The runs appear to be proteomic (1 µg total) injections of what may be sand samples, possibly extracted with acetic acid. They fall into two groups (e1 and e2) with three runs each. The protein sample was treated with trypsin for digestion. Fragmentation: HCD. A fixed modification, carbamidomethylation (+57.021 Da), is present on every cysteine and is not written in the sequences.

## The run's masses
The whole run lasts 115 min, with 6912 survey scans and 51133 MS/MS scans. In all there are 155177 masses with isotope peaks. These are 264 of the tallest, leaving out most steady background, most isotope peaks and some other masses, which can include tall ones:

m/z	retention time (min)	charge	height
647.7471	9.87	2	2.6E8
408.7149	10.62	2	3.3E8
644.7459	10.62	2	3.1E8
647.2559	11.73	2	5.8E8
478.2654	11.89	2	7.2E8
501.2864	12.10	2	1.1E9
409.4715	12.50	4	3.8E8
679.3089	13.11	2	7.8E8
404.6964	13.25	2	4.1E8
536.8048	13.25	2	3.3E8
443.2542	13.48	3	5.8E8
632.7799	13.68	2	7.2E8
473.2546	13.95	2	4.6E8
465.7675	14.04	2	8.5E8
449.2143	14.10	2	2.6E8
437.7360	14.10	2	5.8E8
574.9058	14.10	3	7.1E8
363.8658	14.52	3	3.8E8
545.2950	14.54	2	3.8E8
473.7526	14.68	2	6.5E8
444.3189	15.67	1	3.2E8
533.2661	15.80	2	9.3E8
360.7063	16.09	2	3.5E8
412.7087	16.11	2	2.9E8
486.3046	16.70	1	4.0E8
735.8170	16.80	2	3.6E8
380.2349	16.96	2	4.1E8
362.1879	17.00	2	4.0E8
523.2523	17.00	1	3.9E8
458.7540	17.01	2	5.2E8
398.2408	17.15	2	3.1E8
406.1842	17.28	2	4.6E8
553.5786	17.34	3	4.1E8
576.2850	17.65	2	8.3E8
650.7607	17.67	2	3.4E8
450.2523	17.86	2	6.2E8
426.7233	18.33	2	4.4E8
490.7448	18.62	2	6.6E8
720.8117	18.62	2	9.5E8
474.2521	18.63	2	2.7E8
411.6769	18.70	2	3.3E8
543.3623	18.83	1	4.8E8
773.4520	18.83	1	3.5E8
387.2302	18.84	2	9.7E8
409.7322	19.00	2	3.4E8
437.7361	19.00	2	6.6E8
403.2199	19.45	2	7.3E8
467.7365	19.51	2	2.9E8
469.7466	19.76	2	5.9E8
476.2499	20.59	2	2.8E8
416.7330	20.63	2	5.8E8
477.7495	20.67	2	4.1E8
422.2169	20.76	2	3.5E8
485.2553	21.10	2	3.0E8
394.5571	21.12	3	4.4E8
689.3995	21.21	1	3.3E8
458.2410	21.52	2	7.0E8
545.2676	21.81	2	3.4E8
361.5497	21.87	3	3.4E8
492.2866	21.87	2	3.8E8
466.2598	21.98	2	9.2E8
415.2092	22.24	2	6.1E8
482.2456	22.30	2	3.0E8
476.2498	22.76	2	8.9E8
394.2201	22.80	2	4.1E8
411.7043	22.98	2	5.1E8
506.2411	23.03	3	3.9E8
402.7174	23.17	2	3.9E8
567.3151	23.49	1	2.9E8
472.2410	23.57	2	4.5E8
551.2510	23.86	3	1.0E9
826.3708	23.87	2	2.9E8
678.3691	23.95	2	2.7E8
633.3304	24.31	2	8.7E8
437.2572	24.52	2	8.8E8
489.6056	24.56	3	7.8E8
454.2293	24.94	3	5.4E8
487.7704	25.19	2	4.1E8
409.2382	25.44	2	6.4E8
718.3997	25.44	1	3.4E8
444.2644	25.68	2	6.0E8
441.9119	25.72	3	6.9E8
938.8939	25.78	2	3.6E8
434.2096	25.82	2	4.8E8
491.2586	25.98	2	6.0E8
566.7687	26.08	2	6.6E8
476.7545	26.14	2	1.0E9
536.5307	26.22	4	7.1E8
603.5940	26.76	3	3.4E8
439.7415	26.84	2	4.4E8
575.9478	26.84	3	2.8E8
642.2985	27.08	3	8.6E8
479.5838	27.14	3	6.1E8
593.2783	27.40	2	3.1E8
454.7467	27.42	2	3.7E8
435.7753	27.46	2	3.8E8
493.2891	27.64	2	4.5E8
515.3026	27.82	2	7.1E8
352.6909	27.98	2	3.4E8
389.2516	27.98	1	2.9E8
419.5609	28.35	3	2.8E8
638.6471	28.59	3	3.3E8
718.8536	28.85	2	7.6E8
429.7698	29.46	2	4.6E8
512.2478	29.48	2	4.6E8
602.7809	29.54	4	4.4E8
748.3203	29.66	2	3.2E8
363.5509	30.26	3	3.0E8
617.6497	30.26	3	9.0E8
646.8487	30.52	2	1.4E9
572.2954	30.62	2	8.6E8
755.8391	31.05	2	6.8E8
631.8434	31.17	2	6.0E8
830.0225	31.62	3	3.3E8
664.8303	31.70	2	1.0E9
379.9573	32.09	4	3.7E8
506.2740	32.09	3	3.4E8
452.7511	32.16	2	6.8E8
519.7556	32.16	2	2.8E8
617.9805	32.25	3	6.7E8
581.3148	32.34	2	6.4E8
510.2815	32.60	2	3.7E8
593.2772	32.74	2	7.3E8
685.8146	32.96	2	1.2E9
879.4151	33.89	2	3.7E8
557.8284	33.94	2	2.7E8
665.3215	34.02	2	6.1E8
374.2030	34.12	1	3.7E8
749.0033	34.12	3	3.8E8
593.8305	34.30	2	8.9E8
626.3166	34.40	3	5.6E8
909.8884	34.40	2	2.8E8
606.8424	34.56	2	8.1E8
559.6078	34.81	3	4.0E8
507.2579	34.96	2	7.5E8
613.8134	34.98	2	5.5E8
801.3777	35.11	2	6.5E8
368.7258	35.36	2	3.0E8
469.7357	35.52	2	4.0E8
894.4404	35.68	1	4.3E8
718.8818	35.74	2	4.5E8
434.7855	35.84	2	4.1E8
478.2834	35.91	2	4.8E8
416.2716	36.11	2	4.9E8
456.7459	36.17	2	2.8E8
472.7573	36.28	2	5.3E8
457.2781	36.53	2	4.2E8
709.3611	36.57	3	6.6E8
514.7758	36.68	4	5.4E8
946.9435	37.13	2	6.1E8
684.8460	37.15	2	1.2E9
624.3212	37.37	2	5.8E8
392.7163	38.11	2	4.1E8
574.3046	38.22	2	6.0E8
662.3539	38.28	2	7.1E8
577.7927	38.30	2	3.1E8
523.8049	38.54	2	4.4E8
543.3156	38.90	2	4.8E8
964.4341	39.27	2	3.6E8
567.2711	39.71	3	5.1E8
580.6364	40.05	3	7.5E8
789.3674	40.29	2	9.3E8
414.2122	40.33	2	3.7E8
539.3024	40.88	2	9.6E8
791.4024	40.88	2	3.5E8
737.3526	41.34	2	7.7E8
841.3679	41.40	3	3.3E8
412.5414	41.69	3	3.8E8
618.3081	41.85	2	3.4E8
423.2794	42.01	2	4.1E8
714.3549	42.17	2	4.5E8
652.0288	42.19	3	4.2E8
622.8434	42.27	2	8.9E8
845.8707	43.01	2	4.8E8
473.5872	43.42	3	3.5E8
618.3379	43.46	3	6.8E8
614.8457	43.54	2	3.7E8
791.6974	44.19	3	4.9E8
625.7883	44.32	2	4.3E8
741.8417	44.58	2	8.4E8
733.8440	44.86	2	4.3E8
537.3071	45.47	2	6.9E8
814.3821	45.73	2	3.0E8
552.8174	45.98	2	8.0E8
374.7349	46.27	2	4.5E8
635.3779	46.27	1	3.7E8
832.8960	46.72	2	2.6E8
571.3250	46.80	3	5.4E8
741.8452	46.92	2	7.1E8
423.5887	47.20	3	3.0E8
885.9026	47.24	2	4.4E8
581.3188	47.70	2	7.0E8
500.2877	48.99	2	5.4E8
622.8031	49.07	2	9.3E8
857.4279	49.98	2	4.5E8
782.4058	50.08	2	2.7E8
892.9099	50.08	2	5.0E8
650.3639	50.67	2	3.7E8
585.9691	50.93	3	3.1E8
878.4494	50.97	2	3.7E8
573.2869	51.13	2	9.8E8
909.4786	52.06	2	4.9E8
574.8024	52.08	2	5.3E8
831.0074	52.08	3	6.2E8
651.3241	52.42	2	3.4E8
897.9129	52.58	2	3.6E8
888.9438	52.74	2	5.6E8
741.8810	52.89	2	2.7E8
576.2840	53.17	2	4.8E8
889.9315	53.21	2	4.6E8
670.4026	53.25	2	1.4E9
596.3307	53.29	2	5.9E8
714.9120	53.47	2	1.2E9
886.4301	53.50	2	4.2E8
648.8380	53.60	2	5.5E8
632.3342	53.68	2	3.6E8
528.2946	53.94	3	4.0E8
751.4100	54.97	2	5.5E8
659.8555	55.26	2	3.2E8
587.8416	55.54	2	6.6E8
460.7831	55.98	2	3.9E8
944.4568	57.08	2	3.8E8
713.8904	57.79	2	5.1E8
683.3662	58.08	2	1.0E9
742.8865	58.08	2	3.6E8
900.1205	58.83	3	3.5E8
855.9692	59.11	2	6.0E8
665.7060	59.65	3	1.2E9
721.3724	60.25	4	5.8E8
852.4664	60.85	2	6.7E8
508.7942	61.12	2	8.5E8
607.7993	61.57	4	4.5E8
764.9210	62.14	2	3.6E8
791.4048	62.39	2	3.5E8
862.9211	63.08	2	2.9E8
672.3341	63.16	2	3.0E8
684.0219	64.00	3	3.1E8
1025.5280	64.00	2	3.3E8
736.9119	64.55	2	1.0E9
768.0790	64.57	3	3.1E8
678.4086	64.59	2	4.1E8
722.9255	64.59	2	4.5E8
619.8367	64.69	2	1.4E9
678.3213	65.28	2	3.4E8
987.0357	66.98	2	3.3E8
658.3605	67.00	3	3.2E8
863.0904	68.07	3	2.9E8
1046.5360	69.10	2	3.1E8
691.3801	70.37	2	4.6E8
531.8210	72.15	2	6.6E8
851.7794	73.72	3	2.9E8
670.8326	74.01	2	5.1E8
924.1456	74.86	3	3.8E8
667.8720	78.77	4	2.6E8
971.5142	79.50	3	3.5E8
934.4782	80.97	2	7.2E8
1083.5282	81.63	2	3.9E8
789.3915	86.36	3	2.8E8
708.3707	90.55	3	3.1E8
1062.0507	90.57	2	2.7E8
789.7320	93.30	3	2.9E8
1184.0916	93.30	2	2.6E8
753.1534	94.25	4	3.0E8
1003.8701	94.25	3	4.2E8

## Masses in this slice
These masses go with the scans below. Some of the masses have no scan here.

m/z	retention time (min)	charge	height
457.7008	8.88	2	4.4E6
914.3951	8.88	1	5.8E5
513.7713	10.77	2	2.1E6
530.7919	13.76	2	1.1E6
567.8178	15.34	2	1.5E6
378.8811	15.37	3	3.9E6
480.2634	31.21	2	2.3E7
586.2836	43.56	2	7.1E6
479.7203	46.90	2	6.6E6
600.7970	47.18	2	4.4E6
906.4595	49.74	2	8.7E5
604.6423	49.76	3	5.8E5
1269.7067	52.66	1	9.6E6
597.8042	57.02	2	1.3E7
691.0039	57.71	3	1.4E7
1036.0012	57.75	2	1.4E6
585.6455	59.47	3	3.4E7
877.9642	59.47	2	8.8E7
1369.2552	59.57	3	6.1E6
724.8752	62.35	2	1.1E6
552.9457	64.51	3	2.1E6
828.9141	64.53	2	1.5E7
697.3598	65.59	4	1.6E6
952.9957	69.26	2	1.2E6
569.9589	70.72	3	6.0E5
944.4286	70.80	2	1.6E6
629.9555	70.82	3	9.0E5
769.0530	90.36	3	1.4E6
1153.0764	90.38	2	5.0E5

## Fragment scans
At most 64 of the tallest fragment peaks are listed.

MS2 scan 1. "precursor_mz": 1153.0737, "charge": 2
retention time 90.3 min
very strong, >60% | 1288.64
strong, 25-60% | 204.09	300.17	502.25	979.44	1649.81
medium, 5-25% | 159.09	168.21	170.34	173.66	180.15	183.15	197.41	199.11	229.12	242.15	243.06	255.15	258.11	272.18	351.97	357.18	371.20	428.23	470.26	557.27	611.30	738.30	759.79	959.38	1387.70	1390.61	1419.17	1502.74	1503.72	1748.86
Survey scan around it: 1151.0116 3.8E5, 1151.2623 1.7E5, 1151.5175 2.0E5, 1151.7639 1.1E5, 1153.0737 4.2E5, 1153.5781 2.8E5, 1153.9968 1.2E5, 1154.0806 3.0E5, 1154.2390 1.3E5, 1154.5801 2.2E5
Possible peptides:
1) WLQEVFDVPLVIQMTDDEK	high
Ions assigned:
- imm W, 159.09
- internal-EV, 229.12
- internal-LQ, 242.15
- internal-QE, 258.11
- a(2)+, 272.18
- b(2)+, 300.17
- internal-QEV, 357.18
- b(3)+, 428.23
- internal-LQEV, 470.26
- b(4)+, 557.27
- y(6)+, 738.30
- y(8)+, 979.44
- y(11)+, 1288.64
- y(12)+, 1387.70
- y(13)+, 1502.74
- y(14)+, 1649.81
- y(15)+, 1748.86

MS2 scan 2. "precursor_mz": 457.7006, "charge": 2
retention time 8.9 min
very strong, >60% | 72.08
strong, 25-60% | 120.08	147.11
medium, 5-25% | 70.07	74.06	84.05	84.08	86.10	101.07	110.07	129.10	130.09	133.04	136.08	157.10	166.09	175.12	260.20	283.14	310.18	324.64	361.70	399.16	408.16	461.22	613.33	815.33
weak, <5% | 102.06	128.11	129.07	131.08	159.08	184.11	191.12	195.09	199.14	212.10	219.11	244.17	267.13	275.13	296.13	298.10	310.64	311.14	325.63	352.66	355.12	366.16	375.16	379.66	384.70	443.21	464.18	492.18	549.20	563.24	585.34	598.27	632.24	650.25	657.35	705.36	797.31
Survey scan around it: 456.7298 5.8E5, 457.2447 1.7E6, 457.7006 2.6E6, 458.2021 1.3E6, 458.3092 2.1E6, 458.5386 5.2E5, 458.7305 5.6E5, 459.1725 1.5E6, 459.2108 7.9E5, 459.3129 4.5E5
Possible peptides:
1) VGCHHGTF	high
Ions assigned:
- imm V, 72.08
- imm T, 74.06
- imm H, 110.07
- imm F, 120.08
- a(2)+, 129.10
- internal-GT-CO, 131.08
- imm C(cam), 133.04
- b(2)+, 157.10
- internal-GT, 159.08
- y(1)+, 166.09
- internal-HG, 195.09
- y(2)+, 267.13
- internal-HH, 275.13
- internal-HGT, 296.13
- internal-CH, 298.10
- b(6)++, 324.64
- internal-GCH, 355.12
- b(7)-H2O++, 366.16
- b(7)++, 375.16
- y(6)++, 379.66
- y(7)-H2O++, 399.16
- y(7)++, 408.16
- y(4)-H2O+, 443.21
- y(4)+, 461.22
- internal-GCHH, 492.18
- y(5)+, 598.27
- y(7)-H2O+, 797.31
- y(7)+, 815.33

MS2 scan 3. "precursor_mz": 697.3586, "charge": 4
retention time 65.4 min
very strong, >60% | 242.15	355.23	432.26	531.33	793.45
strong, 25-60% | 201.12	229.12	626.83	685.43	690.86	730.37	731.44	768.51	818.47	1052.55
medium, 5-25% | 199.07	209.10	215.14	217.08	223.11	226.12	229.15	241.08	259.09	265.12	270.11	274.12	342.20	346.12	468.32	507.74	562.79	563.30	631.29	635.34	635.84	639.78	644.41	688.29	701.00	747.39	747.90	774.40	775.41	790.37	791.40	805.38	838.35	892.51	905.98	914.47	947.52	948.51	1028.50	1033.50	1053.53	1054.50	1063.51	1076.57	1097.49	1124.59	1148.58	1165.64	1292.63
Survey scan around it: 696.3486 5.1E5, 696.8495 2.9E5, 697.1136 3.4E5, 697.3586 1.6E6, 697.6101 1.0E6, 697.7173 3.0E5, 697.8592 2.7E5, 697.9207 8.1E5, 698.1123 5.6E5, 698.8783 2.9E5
Possible peptides:
1) AHIDGHVPSPLQQLSEEESSIVGTVR with an M+1 precursor	fairly high
Ions assigned:
- b(2)+, 209.10
- internal-SEE, 346.12
- y(4)+, 432.26
- y(5)+, 531.33
- b(11)++, 562.79
- b(11)++ M+1, 563.30
- b(12)++, 626.83
- b(6)+, 631.29
- y(6)+, 644.41
- b(13)++, 690.86
- b(7)+, 730.37
- y(7)+, 731.44
- b(14)++, 747.39
- b(14)++ M+1, 747.90
- y(8)+, 818.47
- y(9)+, 947.52
- y(9)+ M+1, 948.51
- y(10)+, 1076.57
- b(11)+, 1124.59
- y(12)+, 1292.63

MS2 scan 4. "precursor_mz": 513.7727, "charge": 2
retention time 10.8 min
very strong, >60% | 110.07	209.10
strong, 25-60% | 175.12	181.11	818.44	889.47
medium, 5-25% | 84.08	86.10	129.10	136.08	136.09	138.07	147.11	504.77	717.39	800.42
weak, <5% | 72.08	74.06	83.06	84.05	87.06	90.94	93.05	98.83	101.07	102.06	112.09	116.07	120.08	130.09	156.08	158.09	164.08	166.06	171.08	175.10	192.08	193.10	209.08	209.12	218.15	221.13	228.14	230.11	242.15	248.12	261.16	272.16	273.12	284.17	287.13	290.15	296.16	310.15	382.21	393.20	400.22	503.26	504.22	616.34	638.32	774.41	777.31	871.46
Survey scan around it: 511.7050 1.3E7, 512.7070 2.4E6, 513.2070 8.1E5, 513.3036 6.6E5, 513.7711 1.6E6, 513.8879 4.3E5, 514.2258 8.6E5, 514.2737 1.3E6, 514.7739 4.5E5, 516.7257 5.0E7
Possible peptides:
1) HATTINVDR	high
Ions assigned:
- imm V, 72.08
- imm T, 74.06
- imm L/I, 86.10
- imm N, 87.06
- imm H, 110.07
- imm R-NH3, 112.09
- y(1)-NH3+, 158.09
- y(1)+, 175.12
- a(2)+, 181.11
- b(2)+, 209.10
- internal-IN, 228.14
- y(2)-NH3+, 273.12
- y(2)+, 290.15
- b(3)+, 310.15
- y(4)+, 503.26
- p-H2O++, 504.77
- y(5)+, 616.34
- b(6)+, 638.32
- y(6)+, 717.39
- y(7)-H2O+, 800.42
- y(7)+, 818.44
- y(8)-H2O+, 871.46
- y(8)+, 889.47

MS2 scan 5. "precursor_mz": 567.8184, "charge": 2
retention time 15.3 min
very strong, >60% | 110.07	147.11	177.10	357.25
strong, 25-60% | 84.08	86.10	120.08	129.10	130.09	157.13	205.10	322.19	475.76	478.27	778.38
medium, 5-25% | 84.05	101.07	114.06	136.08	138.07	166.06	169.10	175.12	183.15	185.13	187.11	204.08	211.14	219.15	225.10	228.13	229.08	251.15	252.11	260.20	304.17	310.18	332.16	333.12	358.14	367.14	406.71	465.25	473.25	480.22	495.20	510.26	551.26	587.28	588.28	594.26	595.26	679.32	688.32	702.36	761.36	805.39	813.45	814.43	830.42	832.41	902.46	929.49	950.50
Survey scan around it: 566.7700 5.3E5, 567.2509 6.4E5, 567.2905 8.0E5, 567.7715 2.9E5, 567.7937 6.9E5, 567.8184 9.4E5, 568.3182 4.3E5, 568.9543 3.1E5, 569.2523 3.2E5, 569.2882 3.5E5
Possible peptides:
1) ALHNDQVPLK	high
Ions assigned:
- imm Q-NH3, 84.05
- imm K-NH3, 84.08
- imm L/I, 86.10
- imm Q, 101.07
- imm H, 110.07
- y(1)-H2O+, 129.10
- y(1)-NH3+, 130.09
- y(1)+, 147.11
- a(2)+, 157.13
- internal-PL-CO, 183.15
- b(2)+, 185.13
- internal-PL, 211.14
- internal-QV, 228.13
- internal-LH, 251.15
- internal-HN, 252.11
- y(2)+, 260.20
- b(3)+, 322.19
- y(3)+, 357.25
- internal-NDQ, 358.14
- internal-HND, 367.14
- y(8)++, 475.76
- internal-LHND, 480.22
- internal-HNDQ, 495.20
- b(5)+, 551.26
- b(6)+, 679.32
- b(7)-NH3+, 761.36
- b(7)+, 778.38
- y(7)+, 813.45
Likely also present: CATITPDEAR (2+, m/z 567.27): y(1)+ 175.12, b(3)+ 333.12, y(5)+ 587.28, y(6)+ 688.32, y(8)+ 902.46

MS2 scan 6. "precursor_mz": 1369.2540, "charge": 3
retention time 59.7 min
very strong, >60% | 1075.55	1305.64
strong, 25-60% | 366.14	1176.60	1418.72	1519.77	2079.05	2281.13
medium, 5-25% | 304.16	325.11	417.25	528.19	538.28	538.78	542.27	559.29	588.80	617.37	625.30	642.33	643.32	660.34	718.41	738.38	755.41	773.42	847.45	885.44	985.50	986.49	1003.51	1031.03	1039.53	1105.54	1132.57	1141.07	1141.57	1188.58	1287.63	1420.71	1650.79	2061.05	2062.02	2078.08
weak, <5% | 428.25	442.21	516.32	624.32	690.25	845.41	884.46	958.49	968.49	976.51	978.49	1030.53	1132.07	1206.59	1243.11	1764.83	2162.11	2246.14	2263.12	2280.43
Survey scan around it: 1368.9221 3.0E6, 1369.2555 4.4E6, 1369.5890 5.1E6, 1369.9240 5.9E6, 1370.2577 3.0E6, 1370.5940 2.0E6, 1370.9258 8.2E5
Possible peptides: not identified

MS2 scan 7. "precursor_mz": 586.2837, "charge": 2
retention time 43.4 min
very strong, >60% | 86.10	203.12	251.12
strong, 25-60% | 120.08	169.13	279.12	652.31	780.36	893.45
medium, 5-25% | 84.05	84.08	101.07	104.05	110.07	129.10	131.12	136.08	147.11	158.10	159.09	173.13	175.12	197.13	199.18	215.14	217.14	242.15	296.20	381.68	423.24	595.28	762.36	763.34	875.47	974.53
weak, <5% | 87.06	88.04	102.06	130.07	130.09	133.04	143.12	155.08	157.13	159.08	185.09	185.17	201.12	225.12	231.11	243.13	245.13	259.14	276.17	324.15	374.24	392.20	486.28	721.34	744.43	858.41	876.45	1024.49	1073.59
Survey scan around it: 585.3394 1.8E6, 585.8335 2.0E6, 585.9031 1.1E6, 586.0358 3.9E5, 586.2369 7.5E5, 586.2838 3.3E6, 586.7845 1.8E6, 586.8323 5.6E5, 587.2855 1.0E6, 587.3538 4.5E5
Possible peptides:
1) FMLM[Oxidation]GASKDR	fairly high
Ions assigned:
- imm K-NH3, 84.08
- imm L/I, 86.10
- imm D, 88.04
- imm M, 104.05
- imm F, 120.08
- y(1)-NH3+, 158.10
- internal-AS, 159.08
- y(1)+, 175.12
- internal-ML-CO, 217.14
- internal-ML, 245.13
- a(2)+, 251.12
- b(2)+, 279.12
- y(7)-H2O++, 381.68
- b(3)+, 392.20
- y(7)-H2O+, 762.36
- y(7)-NH3+, 763.34
- y(7)+, 780.36
- y(8)+, 893.45
- y(9)+, 1024.49

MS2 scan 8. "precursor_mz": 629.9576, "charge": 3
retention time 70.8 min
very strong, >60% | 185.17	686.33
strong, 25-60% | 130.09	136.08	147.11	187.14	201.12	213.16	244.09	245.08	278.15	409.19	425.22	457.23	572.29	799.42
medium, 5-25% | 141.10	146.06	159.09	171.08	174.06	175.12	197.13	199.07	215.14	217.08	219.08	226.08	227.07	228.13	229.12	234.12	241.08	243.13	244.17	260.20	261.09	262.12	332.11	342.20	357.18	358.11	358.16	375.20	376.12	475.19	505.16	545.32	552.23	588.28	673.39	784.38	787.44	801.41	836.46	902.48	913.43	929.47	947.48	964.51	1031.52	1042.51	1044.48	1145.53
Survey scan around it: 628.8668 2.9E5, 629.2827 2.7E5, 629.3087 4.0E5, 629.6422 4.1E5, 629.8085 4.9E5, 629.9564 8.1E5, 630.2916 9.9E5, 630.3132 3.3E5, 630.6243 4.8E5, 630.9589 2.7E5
Possible peptides:
1) VIEDMEENELNFFMK	high
Ions assigned:
- y(1)-NH3+, 130.09
- y(1)+, 147.11
- a(2)+, 185.17
- b(2)+, 213.16
- y(2)+, 278.15
- b(3)+, 342.20
- internal-NEL, 357.18
- internal-EDM-H2O, 358.11
- internal-LNF, 375.20
- internal-EDM, 376.12
- internal-NFF, 409.19
- y(3)+, 425.22
- b(4)+, 457.23
- internal-EDME, 505.16
- y(4)+, 572.29
- b(5)+, 588.28
- y(5)+, 686.33
- y(6)+, 799.42
- y(8)+, 1042.51
Likely also present: DIEDELAWIR (2+, m/z 630.32): y(1)+ 175.12, b(2)+ 229.12, b(3)+ 358.16, y(4)+ 545.32, y(7)+ 902.48, y(8)+ 1031.52

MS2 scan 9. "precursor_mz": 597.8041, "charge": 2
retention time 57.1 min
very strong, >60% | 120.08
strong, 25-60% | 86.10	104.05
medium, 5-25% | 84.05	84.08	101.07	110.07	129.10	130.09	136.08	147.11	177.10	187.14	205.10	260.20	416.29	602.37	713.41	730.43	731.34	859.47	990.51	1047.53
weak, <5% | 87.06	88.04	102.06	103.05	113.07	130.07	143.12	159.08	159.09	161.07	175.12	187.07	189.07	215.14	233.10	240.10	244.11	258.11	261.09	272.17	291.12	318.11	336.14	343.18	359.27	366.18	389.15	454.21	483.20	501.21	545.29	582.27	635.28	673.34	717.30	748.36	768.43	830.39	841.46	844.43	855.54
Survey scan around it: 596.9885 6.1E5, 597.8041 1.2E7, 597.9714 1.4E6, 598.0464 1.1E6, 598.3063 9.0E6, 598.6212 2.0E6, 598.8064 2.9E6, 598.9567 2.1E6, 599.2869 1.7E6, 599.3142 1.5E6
Possible peptides:
1) FGMEQWGVLK	high
Ions assigned:
- imm E-H2O, 84.05
- imm K-NH3, 84.08
- imm L/I, 86.10
- imm Q, 101.07
- imm E, 102.06
- imm M, 104.05
- imm F, 120.08
- y(1)-H2O+, 129.10
- y(1)-NH3+, 130.09
- y(1)+, 147.11
- imm W, 159.09
- internal-GM-CO, 161.07
- a(2)+, 177.10
- internal-GM, 189.07
- b(2)+, 205.10
- internal-ME-CO, 233.10
- internal-EQ-H2O, 240.10
- internal-WG, 244.11
- internal-EQ, 258.11
- y(2)+, 260.20
- internal-ME, 261.09
- internal-GME, 318.11
- b(3)+, 336.14
- internal-WGV, 343.18
- y(3)+, 359.27
- internal-MEQ, 389.15
- y(4)+, 416.29
- internal-EQWG, 501.21
- y(5)+, 602.37
- y(6)+, 730.43
- y(7)-H2O+, 841.46
- y(7)+, 859.47
- y(8)+, 990.51
- y(9)+, 1047.53

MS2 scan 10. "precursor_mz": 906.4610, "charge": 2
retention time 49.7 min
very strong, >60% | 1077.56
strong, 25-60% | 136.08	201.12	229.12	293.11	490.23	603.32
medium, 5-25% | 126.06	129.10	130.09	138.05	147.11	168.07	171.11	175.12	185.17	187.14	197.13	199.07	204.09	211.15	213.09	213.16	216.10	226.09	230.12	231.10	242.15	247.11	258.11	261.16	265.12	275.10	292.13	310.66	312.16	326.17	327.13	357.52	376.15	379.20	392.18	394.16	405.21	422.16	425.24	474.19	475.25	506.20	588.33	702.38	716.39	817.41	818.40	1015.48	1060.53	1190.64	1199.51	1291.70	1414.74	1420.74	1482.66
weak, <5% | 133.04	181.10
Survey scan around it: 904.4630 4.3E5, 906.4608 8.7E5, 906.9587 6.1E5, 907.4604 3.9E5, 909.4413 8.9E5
Possible peptides:
1) VEYETLPTYQIVDNK	high
Ions assigned:
- y(1)-H2O+, 129.10
- y(1)-NH3+, 130.09
- imm Y, 136.08
- y(1)+, 147.11
- internal-IV-CO, 185.17
- a(2)+, 201.12
- internal-LP, 211.15
- internal-ET-H2O, 213.09
- internal-IV, 213.16
- b(2)+, 229.12
- internal-ET, 231.10
- internal-QI, 242.15
- internal-TY-H2O, 247.11
- y(2)+, 261.16
- internal-TY, 265.12
- internal-EY-H2O, 275.10
- internal-YQ, 292.13
- internal-EY, 293.11
- internal-YET-H2O, 376.15
- b(3)+, 392.18
- internal-YET, 394.16
- internal-YQI, 405.21
- internal-EYE, 422.16
- y(4)+, 475.25
- internal-PTYQ, 490.23
- y(5)+, 588.33
- internal-PTYQI, 603.32
- internal-PTYQIV, 702.38
- y(6)+, 716.39
- y(9)-NH3+, 1060.53
- y(9)+, 1077.56
- y(10)+, 1190.64
- y(11)+, 1291.70
- y(12)+, 1420.74

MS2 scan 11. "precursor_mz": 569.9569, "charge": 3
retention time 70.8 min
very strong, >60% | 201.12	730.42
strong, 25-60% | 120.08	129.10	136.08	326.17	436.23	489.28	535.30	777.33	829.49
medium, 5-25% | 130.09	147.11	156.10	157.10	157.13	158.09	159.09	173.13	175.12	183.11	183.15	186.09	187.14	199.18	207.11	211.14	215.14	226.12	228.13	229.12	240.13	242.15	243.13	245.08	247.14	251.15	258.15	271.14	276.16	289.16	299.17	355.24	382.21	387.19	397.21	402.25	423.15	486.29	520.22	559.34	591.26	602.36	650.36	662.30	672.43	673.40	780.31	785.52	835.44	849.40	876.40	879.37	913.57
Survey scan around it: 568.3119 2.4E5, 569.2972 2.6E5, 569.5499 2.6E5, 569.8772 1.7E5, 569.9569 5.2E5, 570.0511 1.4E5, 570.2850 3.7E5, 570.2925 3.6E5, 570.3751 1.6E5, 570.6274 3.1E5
Possible peptides:
1) DIGSYDEVVGAISNIR	high
Ions assigned:
- imm Y, 136.08
- y(1)-NH3+, 158.09
- y(1)+, 175.12
- a(2)+, 201.12
- internal-VGA, 228.13
- b(2)+, 229.12
- internal-GAI, 242.15
- a(3)+, 258.15
- y(3)+, 402.25
- internal-GSYD, 423.15
- y(4)+, 489.28
- y(5)+, 602.36
- y(6)+, 673.40
- y(7)+, 730.42
- b(7)+, 780.31
- y(8)+, 829.49
- b(8)+, 879.37
Likely also present: ILQILAEIVK (2+, m/z 570.38): y(1)+ 147.11, b(3)+ 355.24, y(5)+ 559.34, y(6)+ 672.43, y(7)+ 785.52, y(8)+ 913.57

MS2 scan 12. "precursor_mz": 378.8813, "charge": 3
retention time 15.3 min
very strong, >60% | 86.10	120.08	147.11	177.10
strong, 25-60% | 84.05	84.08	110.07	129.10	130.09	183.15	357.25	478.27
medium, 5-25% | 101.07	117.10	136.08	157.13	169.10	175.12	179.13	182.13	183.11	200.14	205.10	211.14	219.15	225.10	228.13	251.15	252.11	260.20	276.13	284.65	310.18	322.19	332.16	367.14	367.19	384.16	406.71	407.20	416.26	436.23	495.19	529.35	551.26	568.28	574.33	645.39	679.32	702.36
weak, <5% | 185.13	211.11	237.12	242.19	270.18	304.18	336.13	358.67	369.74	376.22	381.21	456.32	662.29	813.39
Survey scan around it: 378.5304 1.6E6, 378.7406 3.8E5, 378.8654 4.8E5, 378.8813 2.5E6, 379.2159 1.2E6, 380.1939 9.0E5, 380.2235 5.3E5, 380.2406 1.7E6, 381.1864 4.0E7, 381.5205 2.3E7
Same neutral mass as scan 5, at another charge and at about the same time. Shared peaks include scan 5's b(2)+, b(3)+, b(5)+, b(6)+, y(1)+, y(2)+ and y(3)+.
Possible peptides:
1) ALHNDQVPLK	high
Ions assigned:
- imm Q-NH3, 84.05
- imm K-NH3, 84.08
- imm L/I, 86.10
- imm Q, 101.07
- imm H, 110.07
- y(1)-H2O+, 129.10
- y(1)-NH3+, 130.09
- y(1)+, 147.11
- a(2)+, 157.13
- y(3)++, 179.13
- b(2)+, 185.13
- y(2)-H2O+, 242.19
- y(2)+, 260.20
- b(5)++, 276.13
- b(3)-H2O+, 304.18
- b(3)+, 322.19
- y(3)+, 357.25
- internal-HND, 367.14
- b(4)+, 436.23
- y(4)+, 456.32
- internal-HNDQ, 495.19
- b(5)+, 551.26
- b(6)-NH3+, 662.29
- b(6)+, 679.32

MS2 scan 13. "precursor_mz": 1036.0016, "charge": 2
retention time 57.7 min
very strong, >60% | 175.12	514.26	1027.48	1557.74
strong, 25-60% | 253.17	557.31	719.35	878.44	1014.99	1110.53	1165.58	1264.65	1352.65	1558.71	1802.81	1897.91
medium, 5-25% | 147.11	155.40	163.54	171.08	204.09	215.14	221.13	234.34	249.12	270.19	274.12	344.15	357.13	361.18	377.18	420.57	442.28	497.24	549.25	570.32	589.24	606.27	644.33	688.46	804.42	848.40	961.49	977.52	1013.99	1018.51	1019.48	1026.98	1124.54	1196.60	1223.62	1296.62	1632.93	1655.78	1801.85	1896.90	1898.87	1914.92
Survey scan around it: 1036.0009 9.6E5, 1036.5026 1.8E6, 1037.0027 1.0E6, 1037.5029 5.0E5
Possible peptides:
1) LREDFNTAYLELGGMGER	high
Ions assigned:
- y(1)+, 175.12
- b(2)-NH3+, 253.17
- b(2)+, 270.19
- y(3)-NH3+, 344.15
- y(3)+, 361.18
- b(4)-NH3+, 497.24
- b(4)+, 514.26
- y(5)+, 549.25
- y(6)-NH3+, 589.24
- y(6)+, 606.27
- y(7)+, 719.35
- y(8)+, 848.40
- y(9)+, 961.49
- p-H2O++, 1026.98
- p-NH3++, 1027.48
- b(9)+, 1110.53
- y(10)+, 1124.54
- b(10)+, 1223.62
- y(12)+, 1296.62
- b(11)+, 1352.65
- y(14)+, 1557.74
- b(17)+, 1896.90
- b(17)+ M+1, 1897.91

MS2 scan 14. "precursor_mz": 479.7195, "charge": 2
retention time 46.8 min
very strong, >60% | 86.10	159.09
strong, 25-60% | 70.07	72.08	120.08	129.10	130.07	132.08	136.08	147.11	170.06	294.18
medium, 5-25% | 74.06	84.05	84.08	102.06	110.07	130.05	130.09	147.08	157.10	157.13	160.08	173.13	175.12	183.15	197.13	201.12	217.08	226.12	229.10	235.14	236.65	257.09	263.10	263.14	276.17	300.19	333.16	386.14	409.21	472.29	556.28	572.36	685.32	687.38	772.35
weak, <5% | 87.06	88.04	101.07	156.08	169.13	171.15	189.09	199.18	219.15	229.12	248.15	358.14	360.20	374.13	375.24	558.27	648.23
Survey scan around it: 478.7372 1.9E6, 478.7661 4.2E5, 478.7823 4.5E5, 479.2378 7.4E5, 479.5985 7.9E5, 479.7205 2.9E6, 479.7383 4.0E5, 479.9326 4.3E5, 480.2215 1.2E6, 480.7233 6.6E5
Possible peptides:
1) WSEFDFK	high
Ions assigned:
- imm E-H2O, 84.05
- imm K-NH3, 84.08
- imm D, 88.04
- imm E, 102.06
- imm F, 120.08
- y(1)-H2O+, 129.10
- y(1)-NH3+, 130.09
- y(1)+, 147.11
- imm W, 159.09
- y(2)-H2O+, 276.17
- y(2)+, 294.18
- y(3)+, 409.21
- y(4)+, 556.28
- y(5)+, 685.32
- y(6)+, 772.35

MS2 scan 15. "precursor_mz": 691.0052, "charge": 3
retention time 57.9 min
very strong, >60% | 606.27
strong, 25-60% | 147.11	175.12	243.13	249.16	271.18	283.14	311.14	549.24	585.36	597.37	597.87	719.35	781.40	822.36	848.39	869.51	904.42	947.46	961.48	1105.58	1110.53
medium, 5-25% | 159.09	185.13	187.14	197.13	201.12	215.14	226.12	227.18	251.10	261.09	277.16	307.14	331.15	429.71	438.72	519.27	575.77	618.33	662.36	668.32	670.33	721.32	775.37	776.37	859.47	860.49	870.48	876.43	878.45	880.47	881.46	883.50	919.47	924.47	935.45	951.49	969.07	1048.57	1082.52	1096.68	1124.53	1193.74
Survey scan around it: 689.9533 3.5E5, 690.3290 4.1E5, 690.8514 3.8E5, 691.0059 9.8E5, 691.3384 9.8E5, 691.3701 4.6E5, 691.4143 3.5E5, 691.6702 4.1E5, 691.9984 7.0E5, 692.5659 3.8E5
The same neutral mass as scan 13, at another charge and at about the same time. Recurring here: that scan's b(9)+, y(1)+, y(5)+, y(6)+, y(7)+, y(8)+, y(9)+ and y(10)+.
Possible peptides:
1) LREDFNTAYLELGGMGER	high
Ions assigned:
- y(1)+, 175.12
- b(7)-H2O++, 429.71
- b(7)++, 438.72
- y(5)+, 549.24
- y(6)+, 606.27
- b(11)-NH3++, 668.32
- y(7)+, 719.35
- b(6)+, 775.37
- y(8)+, 848.39
- b(7)+, 876.43
- a(8)+, 919.47
- b(8)+, 947.46
- y(9)+, 961.48
- b(9)+, 1110.53
- y(10)+, 1124.53
Likely also present: YLGPAVLMQAYR (2+, m/z 691.37): b(2)+ 277.16, y(6)+ 781.40, y(7)+ 880.47, y(9)+ 1048.57, y(10)+ 1105.58

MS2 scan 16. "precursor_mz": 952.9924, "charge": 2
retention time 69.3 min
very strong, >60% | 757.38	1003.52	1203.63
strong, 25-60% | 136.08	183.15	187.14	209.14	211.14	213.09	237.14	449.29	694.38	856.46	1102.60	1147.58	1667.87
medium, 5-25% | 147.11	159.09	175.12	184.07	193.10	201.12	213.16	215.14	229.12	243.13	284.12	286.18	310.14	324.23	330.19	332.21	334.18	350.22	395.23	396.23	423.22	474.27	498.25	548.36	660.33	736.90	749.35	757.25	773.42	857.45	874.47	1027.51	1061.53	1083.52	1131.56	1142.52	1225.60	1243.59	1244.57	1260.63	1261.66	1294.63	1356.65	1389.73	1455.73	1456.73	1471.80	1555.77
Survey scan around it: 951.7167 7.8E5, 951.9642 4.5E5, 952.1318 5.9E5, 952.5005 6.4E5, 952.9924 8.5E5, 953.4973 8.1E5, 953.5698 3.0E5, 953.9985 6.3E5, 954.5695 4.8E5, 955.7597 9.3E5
Possible peptides:
1) TLAETWTVFVPADEAVR	high
Ions assigned:
- imm W, 159.09
- y(1)+, 175.12
- a(2)+, 187.14
- b(2)+, 215.14
- internal-PAD, 284.12
- b(3)+, 286.18
- y(4)+, 474.27
- b(5)-H2O+, 498.25
- y(6)+, 660.33
- y(7)+, 757.38
- y(8)+, 856.46
- y(9)+, 1003.52
- y(10)+, 1102.60
- y(11)+, 1203.63
- y(12)+, 1389.73
Likely also present: HVLVVLTDMSSYAEALR (2+, m/z 952.50): b(2)+ 237.14, b(3)+ 350.22, b(4)+ 449.29, b(5)+ 548.36, y(10)+ 1142.52, y(12)+ 1356.65, y(15)+ 1667.87

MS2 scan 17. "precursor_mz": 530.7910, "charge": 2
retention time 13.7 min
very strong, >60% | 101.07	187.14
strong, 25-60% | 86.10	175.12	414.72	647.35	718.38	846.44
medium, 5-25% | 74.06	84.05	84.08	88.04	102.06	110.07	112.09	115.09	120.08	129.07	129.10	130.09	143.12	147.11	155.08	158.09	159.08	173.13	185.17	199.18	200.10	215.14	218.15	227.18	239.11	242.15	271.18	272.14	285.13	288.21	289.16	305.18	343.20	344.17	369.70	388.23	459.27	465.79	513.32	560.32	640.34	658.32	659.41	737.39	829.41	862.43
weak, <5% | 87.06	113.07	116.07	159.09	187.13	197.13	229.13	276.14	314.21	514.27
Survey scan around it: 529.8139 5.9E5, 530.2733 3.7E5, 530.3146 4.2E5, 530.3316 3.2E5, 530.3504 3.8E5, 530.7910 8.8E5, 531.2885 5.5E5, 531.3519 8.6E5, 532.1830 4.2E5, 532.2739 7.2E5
Possible peptides:
1) TLQASTAVNR	high
Ions assigned:
- a(1)+, 74.06
- imm Q-NH3, 84.05
- imm L/I, 86.10
- imm N, 87.06
- imm Q, 101.07
- imm R-NH3, 112.09
- y(1)-NH3+, 158.09
- internal-AS, 159.08
- y(1)+, 175.12
- a(2)+, 187.14
- b(2)-H2O+, 197.13
- internal-QA, 200.10
- b(2)+, 215.14
- internal-LQ, 242.15
- y(2)-NH3+, 272.14
- y(2)+, 289.16
- b(3)+, 343.20
- y(3)+, 388.23
- y(8)-H2O++, 414.72
- y(4)+, 459.27
- y(5)+, 560.32
- y(6)+, 647.35
- y(7)+, 718.38
- y(8)-NH3+, 829.41
- y(8)+, 846.44

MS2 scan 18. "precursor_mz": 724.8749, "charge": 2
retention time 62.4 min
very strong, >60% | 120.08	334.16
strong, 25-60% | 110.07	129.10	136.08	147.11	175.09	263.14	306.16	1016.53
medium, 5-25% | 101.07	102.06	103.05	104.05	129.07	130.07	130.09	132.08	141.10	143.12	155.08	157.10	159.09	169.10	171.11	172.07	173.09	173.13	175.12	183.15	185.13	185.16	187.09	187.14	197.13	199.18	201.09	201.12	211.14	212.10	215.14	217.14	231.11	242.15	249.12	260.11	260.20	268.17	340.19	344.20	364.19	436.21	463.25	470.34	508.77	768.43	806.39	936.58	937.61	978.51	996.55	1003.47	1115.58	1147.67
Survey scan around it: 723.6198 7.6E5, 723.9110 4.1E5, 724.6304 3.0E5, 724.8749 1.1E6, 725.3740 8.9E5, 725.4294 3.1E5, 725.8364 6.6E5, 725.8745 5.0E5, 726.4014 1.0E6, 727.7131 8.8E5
Possible peptides:
1) FWVPIEIQSSDK	fairly high
Ions assigned:
- imm Q, 101.07
- imm E, 102.06
- imm F, 120.08
- y(1)-H2O+, 129.10
- y(1)-NH3+, 130.09
- y(1)+, 147.11
- imm W, 159.09
- a(2)+, 306.16
- b(2)+, 334.16
- internal-PIE, 340.19
- y(4)+, 436.21
- y(9)++, 508.77
- y(7)+, 806.39
- y(9)+, 1016.53
- y(10)+, 1115.58

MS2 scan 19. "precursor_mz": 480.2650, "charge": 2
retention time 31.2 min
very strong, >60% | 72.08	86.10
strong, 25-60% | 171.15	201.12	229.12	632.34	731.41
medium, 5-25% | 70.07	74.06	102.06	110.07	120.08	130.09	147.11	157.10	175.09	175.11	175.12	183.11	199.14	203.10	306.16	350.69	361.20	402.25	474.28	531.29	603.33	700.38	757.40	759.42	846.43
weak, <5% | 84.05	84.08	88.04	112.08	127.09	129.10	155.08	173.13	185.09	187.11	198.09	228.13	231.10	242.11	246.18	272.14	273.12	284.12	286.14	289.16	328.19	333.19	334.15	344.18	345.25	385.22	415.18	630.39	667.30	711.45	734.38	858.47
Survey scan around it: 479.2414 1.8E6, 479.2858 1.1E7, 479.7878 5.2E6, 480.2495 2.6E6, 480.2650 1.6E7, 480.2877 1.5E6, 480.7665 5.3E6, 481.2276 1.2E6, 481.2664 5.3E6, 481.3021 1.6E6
Possible peptides:
1) LDVTELNR	high
Ions assigned:
- imm V, 72.08
- imm T, 74.06
- imm E-H2O, 84.05
- imm L/I, 86.10
- imm D, 88.04
- imm E, 102.06
- y(1)+, 175.12
- a(2)+, 201.12
- internal-TE-CO, 203.10
- internal-LN, 228.13
- b(2)+, 229.12
- internal-TE, 231.10
- y(2)-NH3+, 272.14
- y(2)+, 289.16
- b(3)+, 328.19
- y(3)+, 402.25
- y(4)+, 531.29
- y(5)+, 632.34
- y(6)+, 731.41
- y(7)+, 846.43

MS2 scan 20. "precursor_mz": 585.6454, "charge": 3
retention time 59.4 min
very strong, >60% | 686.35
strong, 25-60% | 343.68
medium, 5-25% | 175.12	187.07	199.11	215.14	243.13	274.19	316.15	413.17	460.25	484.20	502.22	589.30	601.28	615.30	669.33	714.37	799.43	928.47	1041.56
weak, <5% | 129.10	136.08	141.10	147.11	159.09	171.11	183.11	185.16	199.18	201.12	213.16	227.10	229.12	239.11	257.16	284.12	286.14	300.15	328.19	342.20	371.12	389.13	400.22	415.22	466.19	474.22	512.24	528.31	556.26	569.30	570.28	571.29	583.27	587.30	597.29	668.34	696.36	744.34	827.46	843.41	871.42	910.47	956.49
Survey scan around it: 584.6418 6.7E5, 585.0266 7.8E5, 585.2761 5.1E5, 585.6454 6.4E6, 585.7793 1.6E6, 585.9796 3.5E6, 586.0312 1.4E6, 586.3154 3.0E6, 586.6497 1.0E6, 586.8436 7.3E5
Possible peptides:
1) LGESDIVIELPEGEVR	high
Ions assigned:
- b(2)+, 171.11
- y(1)+, 175.12
- internal-IV-CO, 185.16
- internal-GE, 187.07
- internal-PE-CO, 199.11
- internal-DI-CO, 201.12
- internal-IV, 213.16
- internal-IE-CO, 215.14
- internal-PE, 227.10
- internal-DI, 229.12
- internal-IE, 243.13
- y(2)-NH3+, 257.16
- y(2)+, 274.19
- internal-PEG, 284.12
- internal-GEV, 286.14
- b(3)+, 300.15
- internal-SDI, 316.15
- internal-DIV, 328.19
- internal-VIE, 342.20
- y(6)++, 343.68
- internal-GESD, 389.13
- y(7)++, 400.22
- internal-PEGE, 413.17
- internal-SDIV, 415.22
- y(4)+, 460.25
- a(5)+, 474.22
- b(5)-H2O+, 484.20
- b(5)+, 502.22
- internal-PEGEV, 512.24
- y(5)-H2O+, 571.29
- a(6)+, 587.30
- y(5)+, 589.30
- b(6)-H2O+, 597.29
- b(6)+, 615.30
- y(6)-H2O+, 668.34
- y(6)+, 686.35
- b(7)-H2O+, 696.36
- b(7)+, 714.37
- y(7)+, 799.43
- b(8)+, 827.46
- y(8)-H2O+, 910.47
- y(8)+, 928.47
- b(9)+, 956.49
- y(9)+, 1041.56

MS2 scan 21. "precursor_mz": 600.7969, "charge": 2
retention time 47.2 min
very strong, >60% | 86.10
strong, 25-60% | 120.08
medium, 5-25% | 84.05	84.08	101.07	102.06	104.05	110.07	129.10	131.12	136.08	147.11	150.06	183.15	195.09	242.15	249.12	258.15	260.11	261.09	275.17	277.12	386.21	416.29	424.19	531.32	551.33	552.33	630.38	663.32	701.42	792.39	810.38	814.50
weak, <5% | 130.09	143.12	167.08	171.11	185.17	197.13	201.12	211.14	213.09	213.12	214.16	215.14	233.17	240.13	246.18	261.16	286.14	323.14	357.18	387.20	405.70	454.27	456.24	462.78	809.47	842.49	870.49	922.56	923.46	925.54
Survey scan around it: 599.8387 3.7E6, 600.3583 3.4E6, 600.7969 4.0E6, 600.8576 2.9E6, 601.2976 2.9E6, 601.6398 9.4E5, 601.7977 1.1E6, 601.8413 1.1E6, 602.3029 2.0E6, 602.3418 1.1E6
Possible peptides:
1) GHQTPAAFLQM	high
Ions assigned:
- imm Q-NH3, 84.05
- imm L/I, 86.10
- imm Q, 101.07
- imm M, 104.05
- imm H, 110.07
- imm F, 120.08
- y(1)+, 150.06
- b(2)+, 195.09
- internal-PAA, 240.13
- y(2)-H2O+, 260.11
- y(2)-NH3+, 261.09
- b(3)+, 323.14
- internal-PAAF, 387.20
- b(8)++, 405.70
- b(4)+, 424.19
- b(7)+, 663.32
- b(8)-H2O+, 792.39
- b(8)+, 810.38
- b(9)+, 923.46

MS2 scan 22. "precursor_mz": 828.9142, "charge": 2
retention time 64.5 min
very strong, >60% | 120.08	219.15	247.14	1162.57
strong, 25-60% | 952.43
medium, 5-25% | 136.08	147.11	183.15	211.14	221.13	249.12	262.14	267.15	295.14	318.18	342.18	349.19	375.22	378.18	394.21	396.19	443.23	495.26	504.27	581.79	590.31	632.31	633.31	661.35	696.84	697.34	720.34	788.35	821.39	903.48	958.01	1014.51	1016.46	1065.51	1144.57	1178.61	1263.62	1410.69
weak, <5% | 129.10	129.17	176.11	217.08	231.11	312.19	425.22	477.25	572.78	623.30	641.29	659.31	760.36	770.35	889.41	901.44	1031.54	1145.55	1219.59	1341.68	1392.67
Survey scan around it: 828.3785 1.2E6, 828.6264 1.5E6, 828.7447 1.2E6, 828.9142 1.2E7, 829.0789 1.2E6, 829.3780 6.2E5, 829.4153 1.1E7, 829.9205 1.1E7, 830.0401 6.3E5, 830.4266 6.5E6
Possible peptides:
1) VFFTPLMTSEELDK	high
Ions assigned:
- imm F, 120.08
- y(1)-H2O+, 129.10
- y(1)+, 147.11
- internal-PL-CO, 183.15
- internal-PL, 211.14
- internal-SE, 217.08
- a(2)+, 219.15
- internal-FT-CO, 221.13
- internal-FT-H2O, 231.11
- b(2)+, 247.14
- internal-FT, 249.12
- y(2)+, 262.14
- internal-FF-CO, 267.15
- internal-FF, 295.14
- internal-TPL, 312.19
- internal-PLM, 342.18
- y(3)+, 375.22
- internal-FFT-H2O, 378.18
- b(3)+, 394.21
- internal-FFT, 396.19
- internal-TPLM, 443.23
- b(4)-H2O+, 477.25
- b(4)+, 495.26
- y(4)+, 504.27
- y(10)-H2O++, 572.78
- y(10)++, 581.79
- y(11)-H2O++, 623.30
- y(11)++, 632.31
- y(5)+, 633.31
- internal-PLMTSE, 659.31
- y(12)-H2O++, 696.84
- y(12)-H2O++ M+1, 697.34
- y(6)+, 720.34
- y(7)+, 821.39
- y(8)+, 952.43
- y(9)+, 1065.51
- y(10)-NH3+, 1145.55
- y(10)+, 1162.57
- y(11)+, 1263.62
- y(12)-H2O+, 1392.67
- y(12)+, 1410.69

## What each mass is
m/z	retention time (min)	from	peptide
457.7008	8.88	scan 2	VGCHHGTF
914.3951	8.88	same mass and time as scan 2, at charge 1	VGCHHGTF
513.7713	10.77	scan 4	HATTINVDR
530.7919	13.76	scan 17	TLQASTAVNR
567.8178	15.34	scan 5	ALHNDQVPLK
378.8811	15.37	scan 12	ALHNDQVPLK
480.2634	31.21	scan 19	LDVTELNR
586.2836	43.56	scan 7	FMLM[Oxidation]GASKDR
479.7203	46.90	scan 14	WSEFDFK
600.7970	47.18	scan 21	GHQTPAAFLQM
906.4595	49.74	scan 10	VEYETLPTYQIVDNK
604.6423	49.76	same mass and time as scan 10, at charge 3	VEYETLPTYQIVDNK
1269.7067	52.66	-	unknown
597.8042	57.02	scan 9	FGMEQWGVLK
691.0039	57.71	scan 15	LREDFNTAYLELGGMGER
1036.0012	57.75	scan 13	LREDFNTAYLELGGMGER
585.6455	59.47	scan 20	LGESDIVIELPEGEVR
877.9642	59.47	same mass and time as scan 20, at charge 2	LGESDIVIELPEGEVR
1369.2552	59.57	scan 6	unknown
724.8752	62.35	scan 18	FWVPIEIQSSDK
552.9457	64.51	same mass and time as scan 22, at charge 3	VFFTPLMTSEELDK
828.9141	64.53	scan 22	VFFTPLMTSEELDK
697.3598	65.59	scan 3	AHIDGHVPSPLQQLSEEESSIVGTVR with an M+1 precursor
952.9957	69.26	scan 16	TLAETWTVFVPADEAVR
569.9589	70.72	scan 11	DIGSYDEVVGAISNIR
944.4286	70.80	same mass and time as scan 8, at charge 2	VIEDMEENELNFFMK
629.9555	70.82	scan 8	VIEDMEENELNFFMK
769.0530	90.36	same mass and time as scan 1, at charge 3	WLQEVFDVPLVIQMTDDEK
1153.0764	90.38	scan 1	WLQEVFDVPLVIQMTDDEK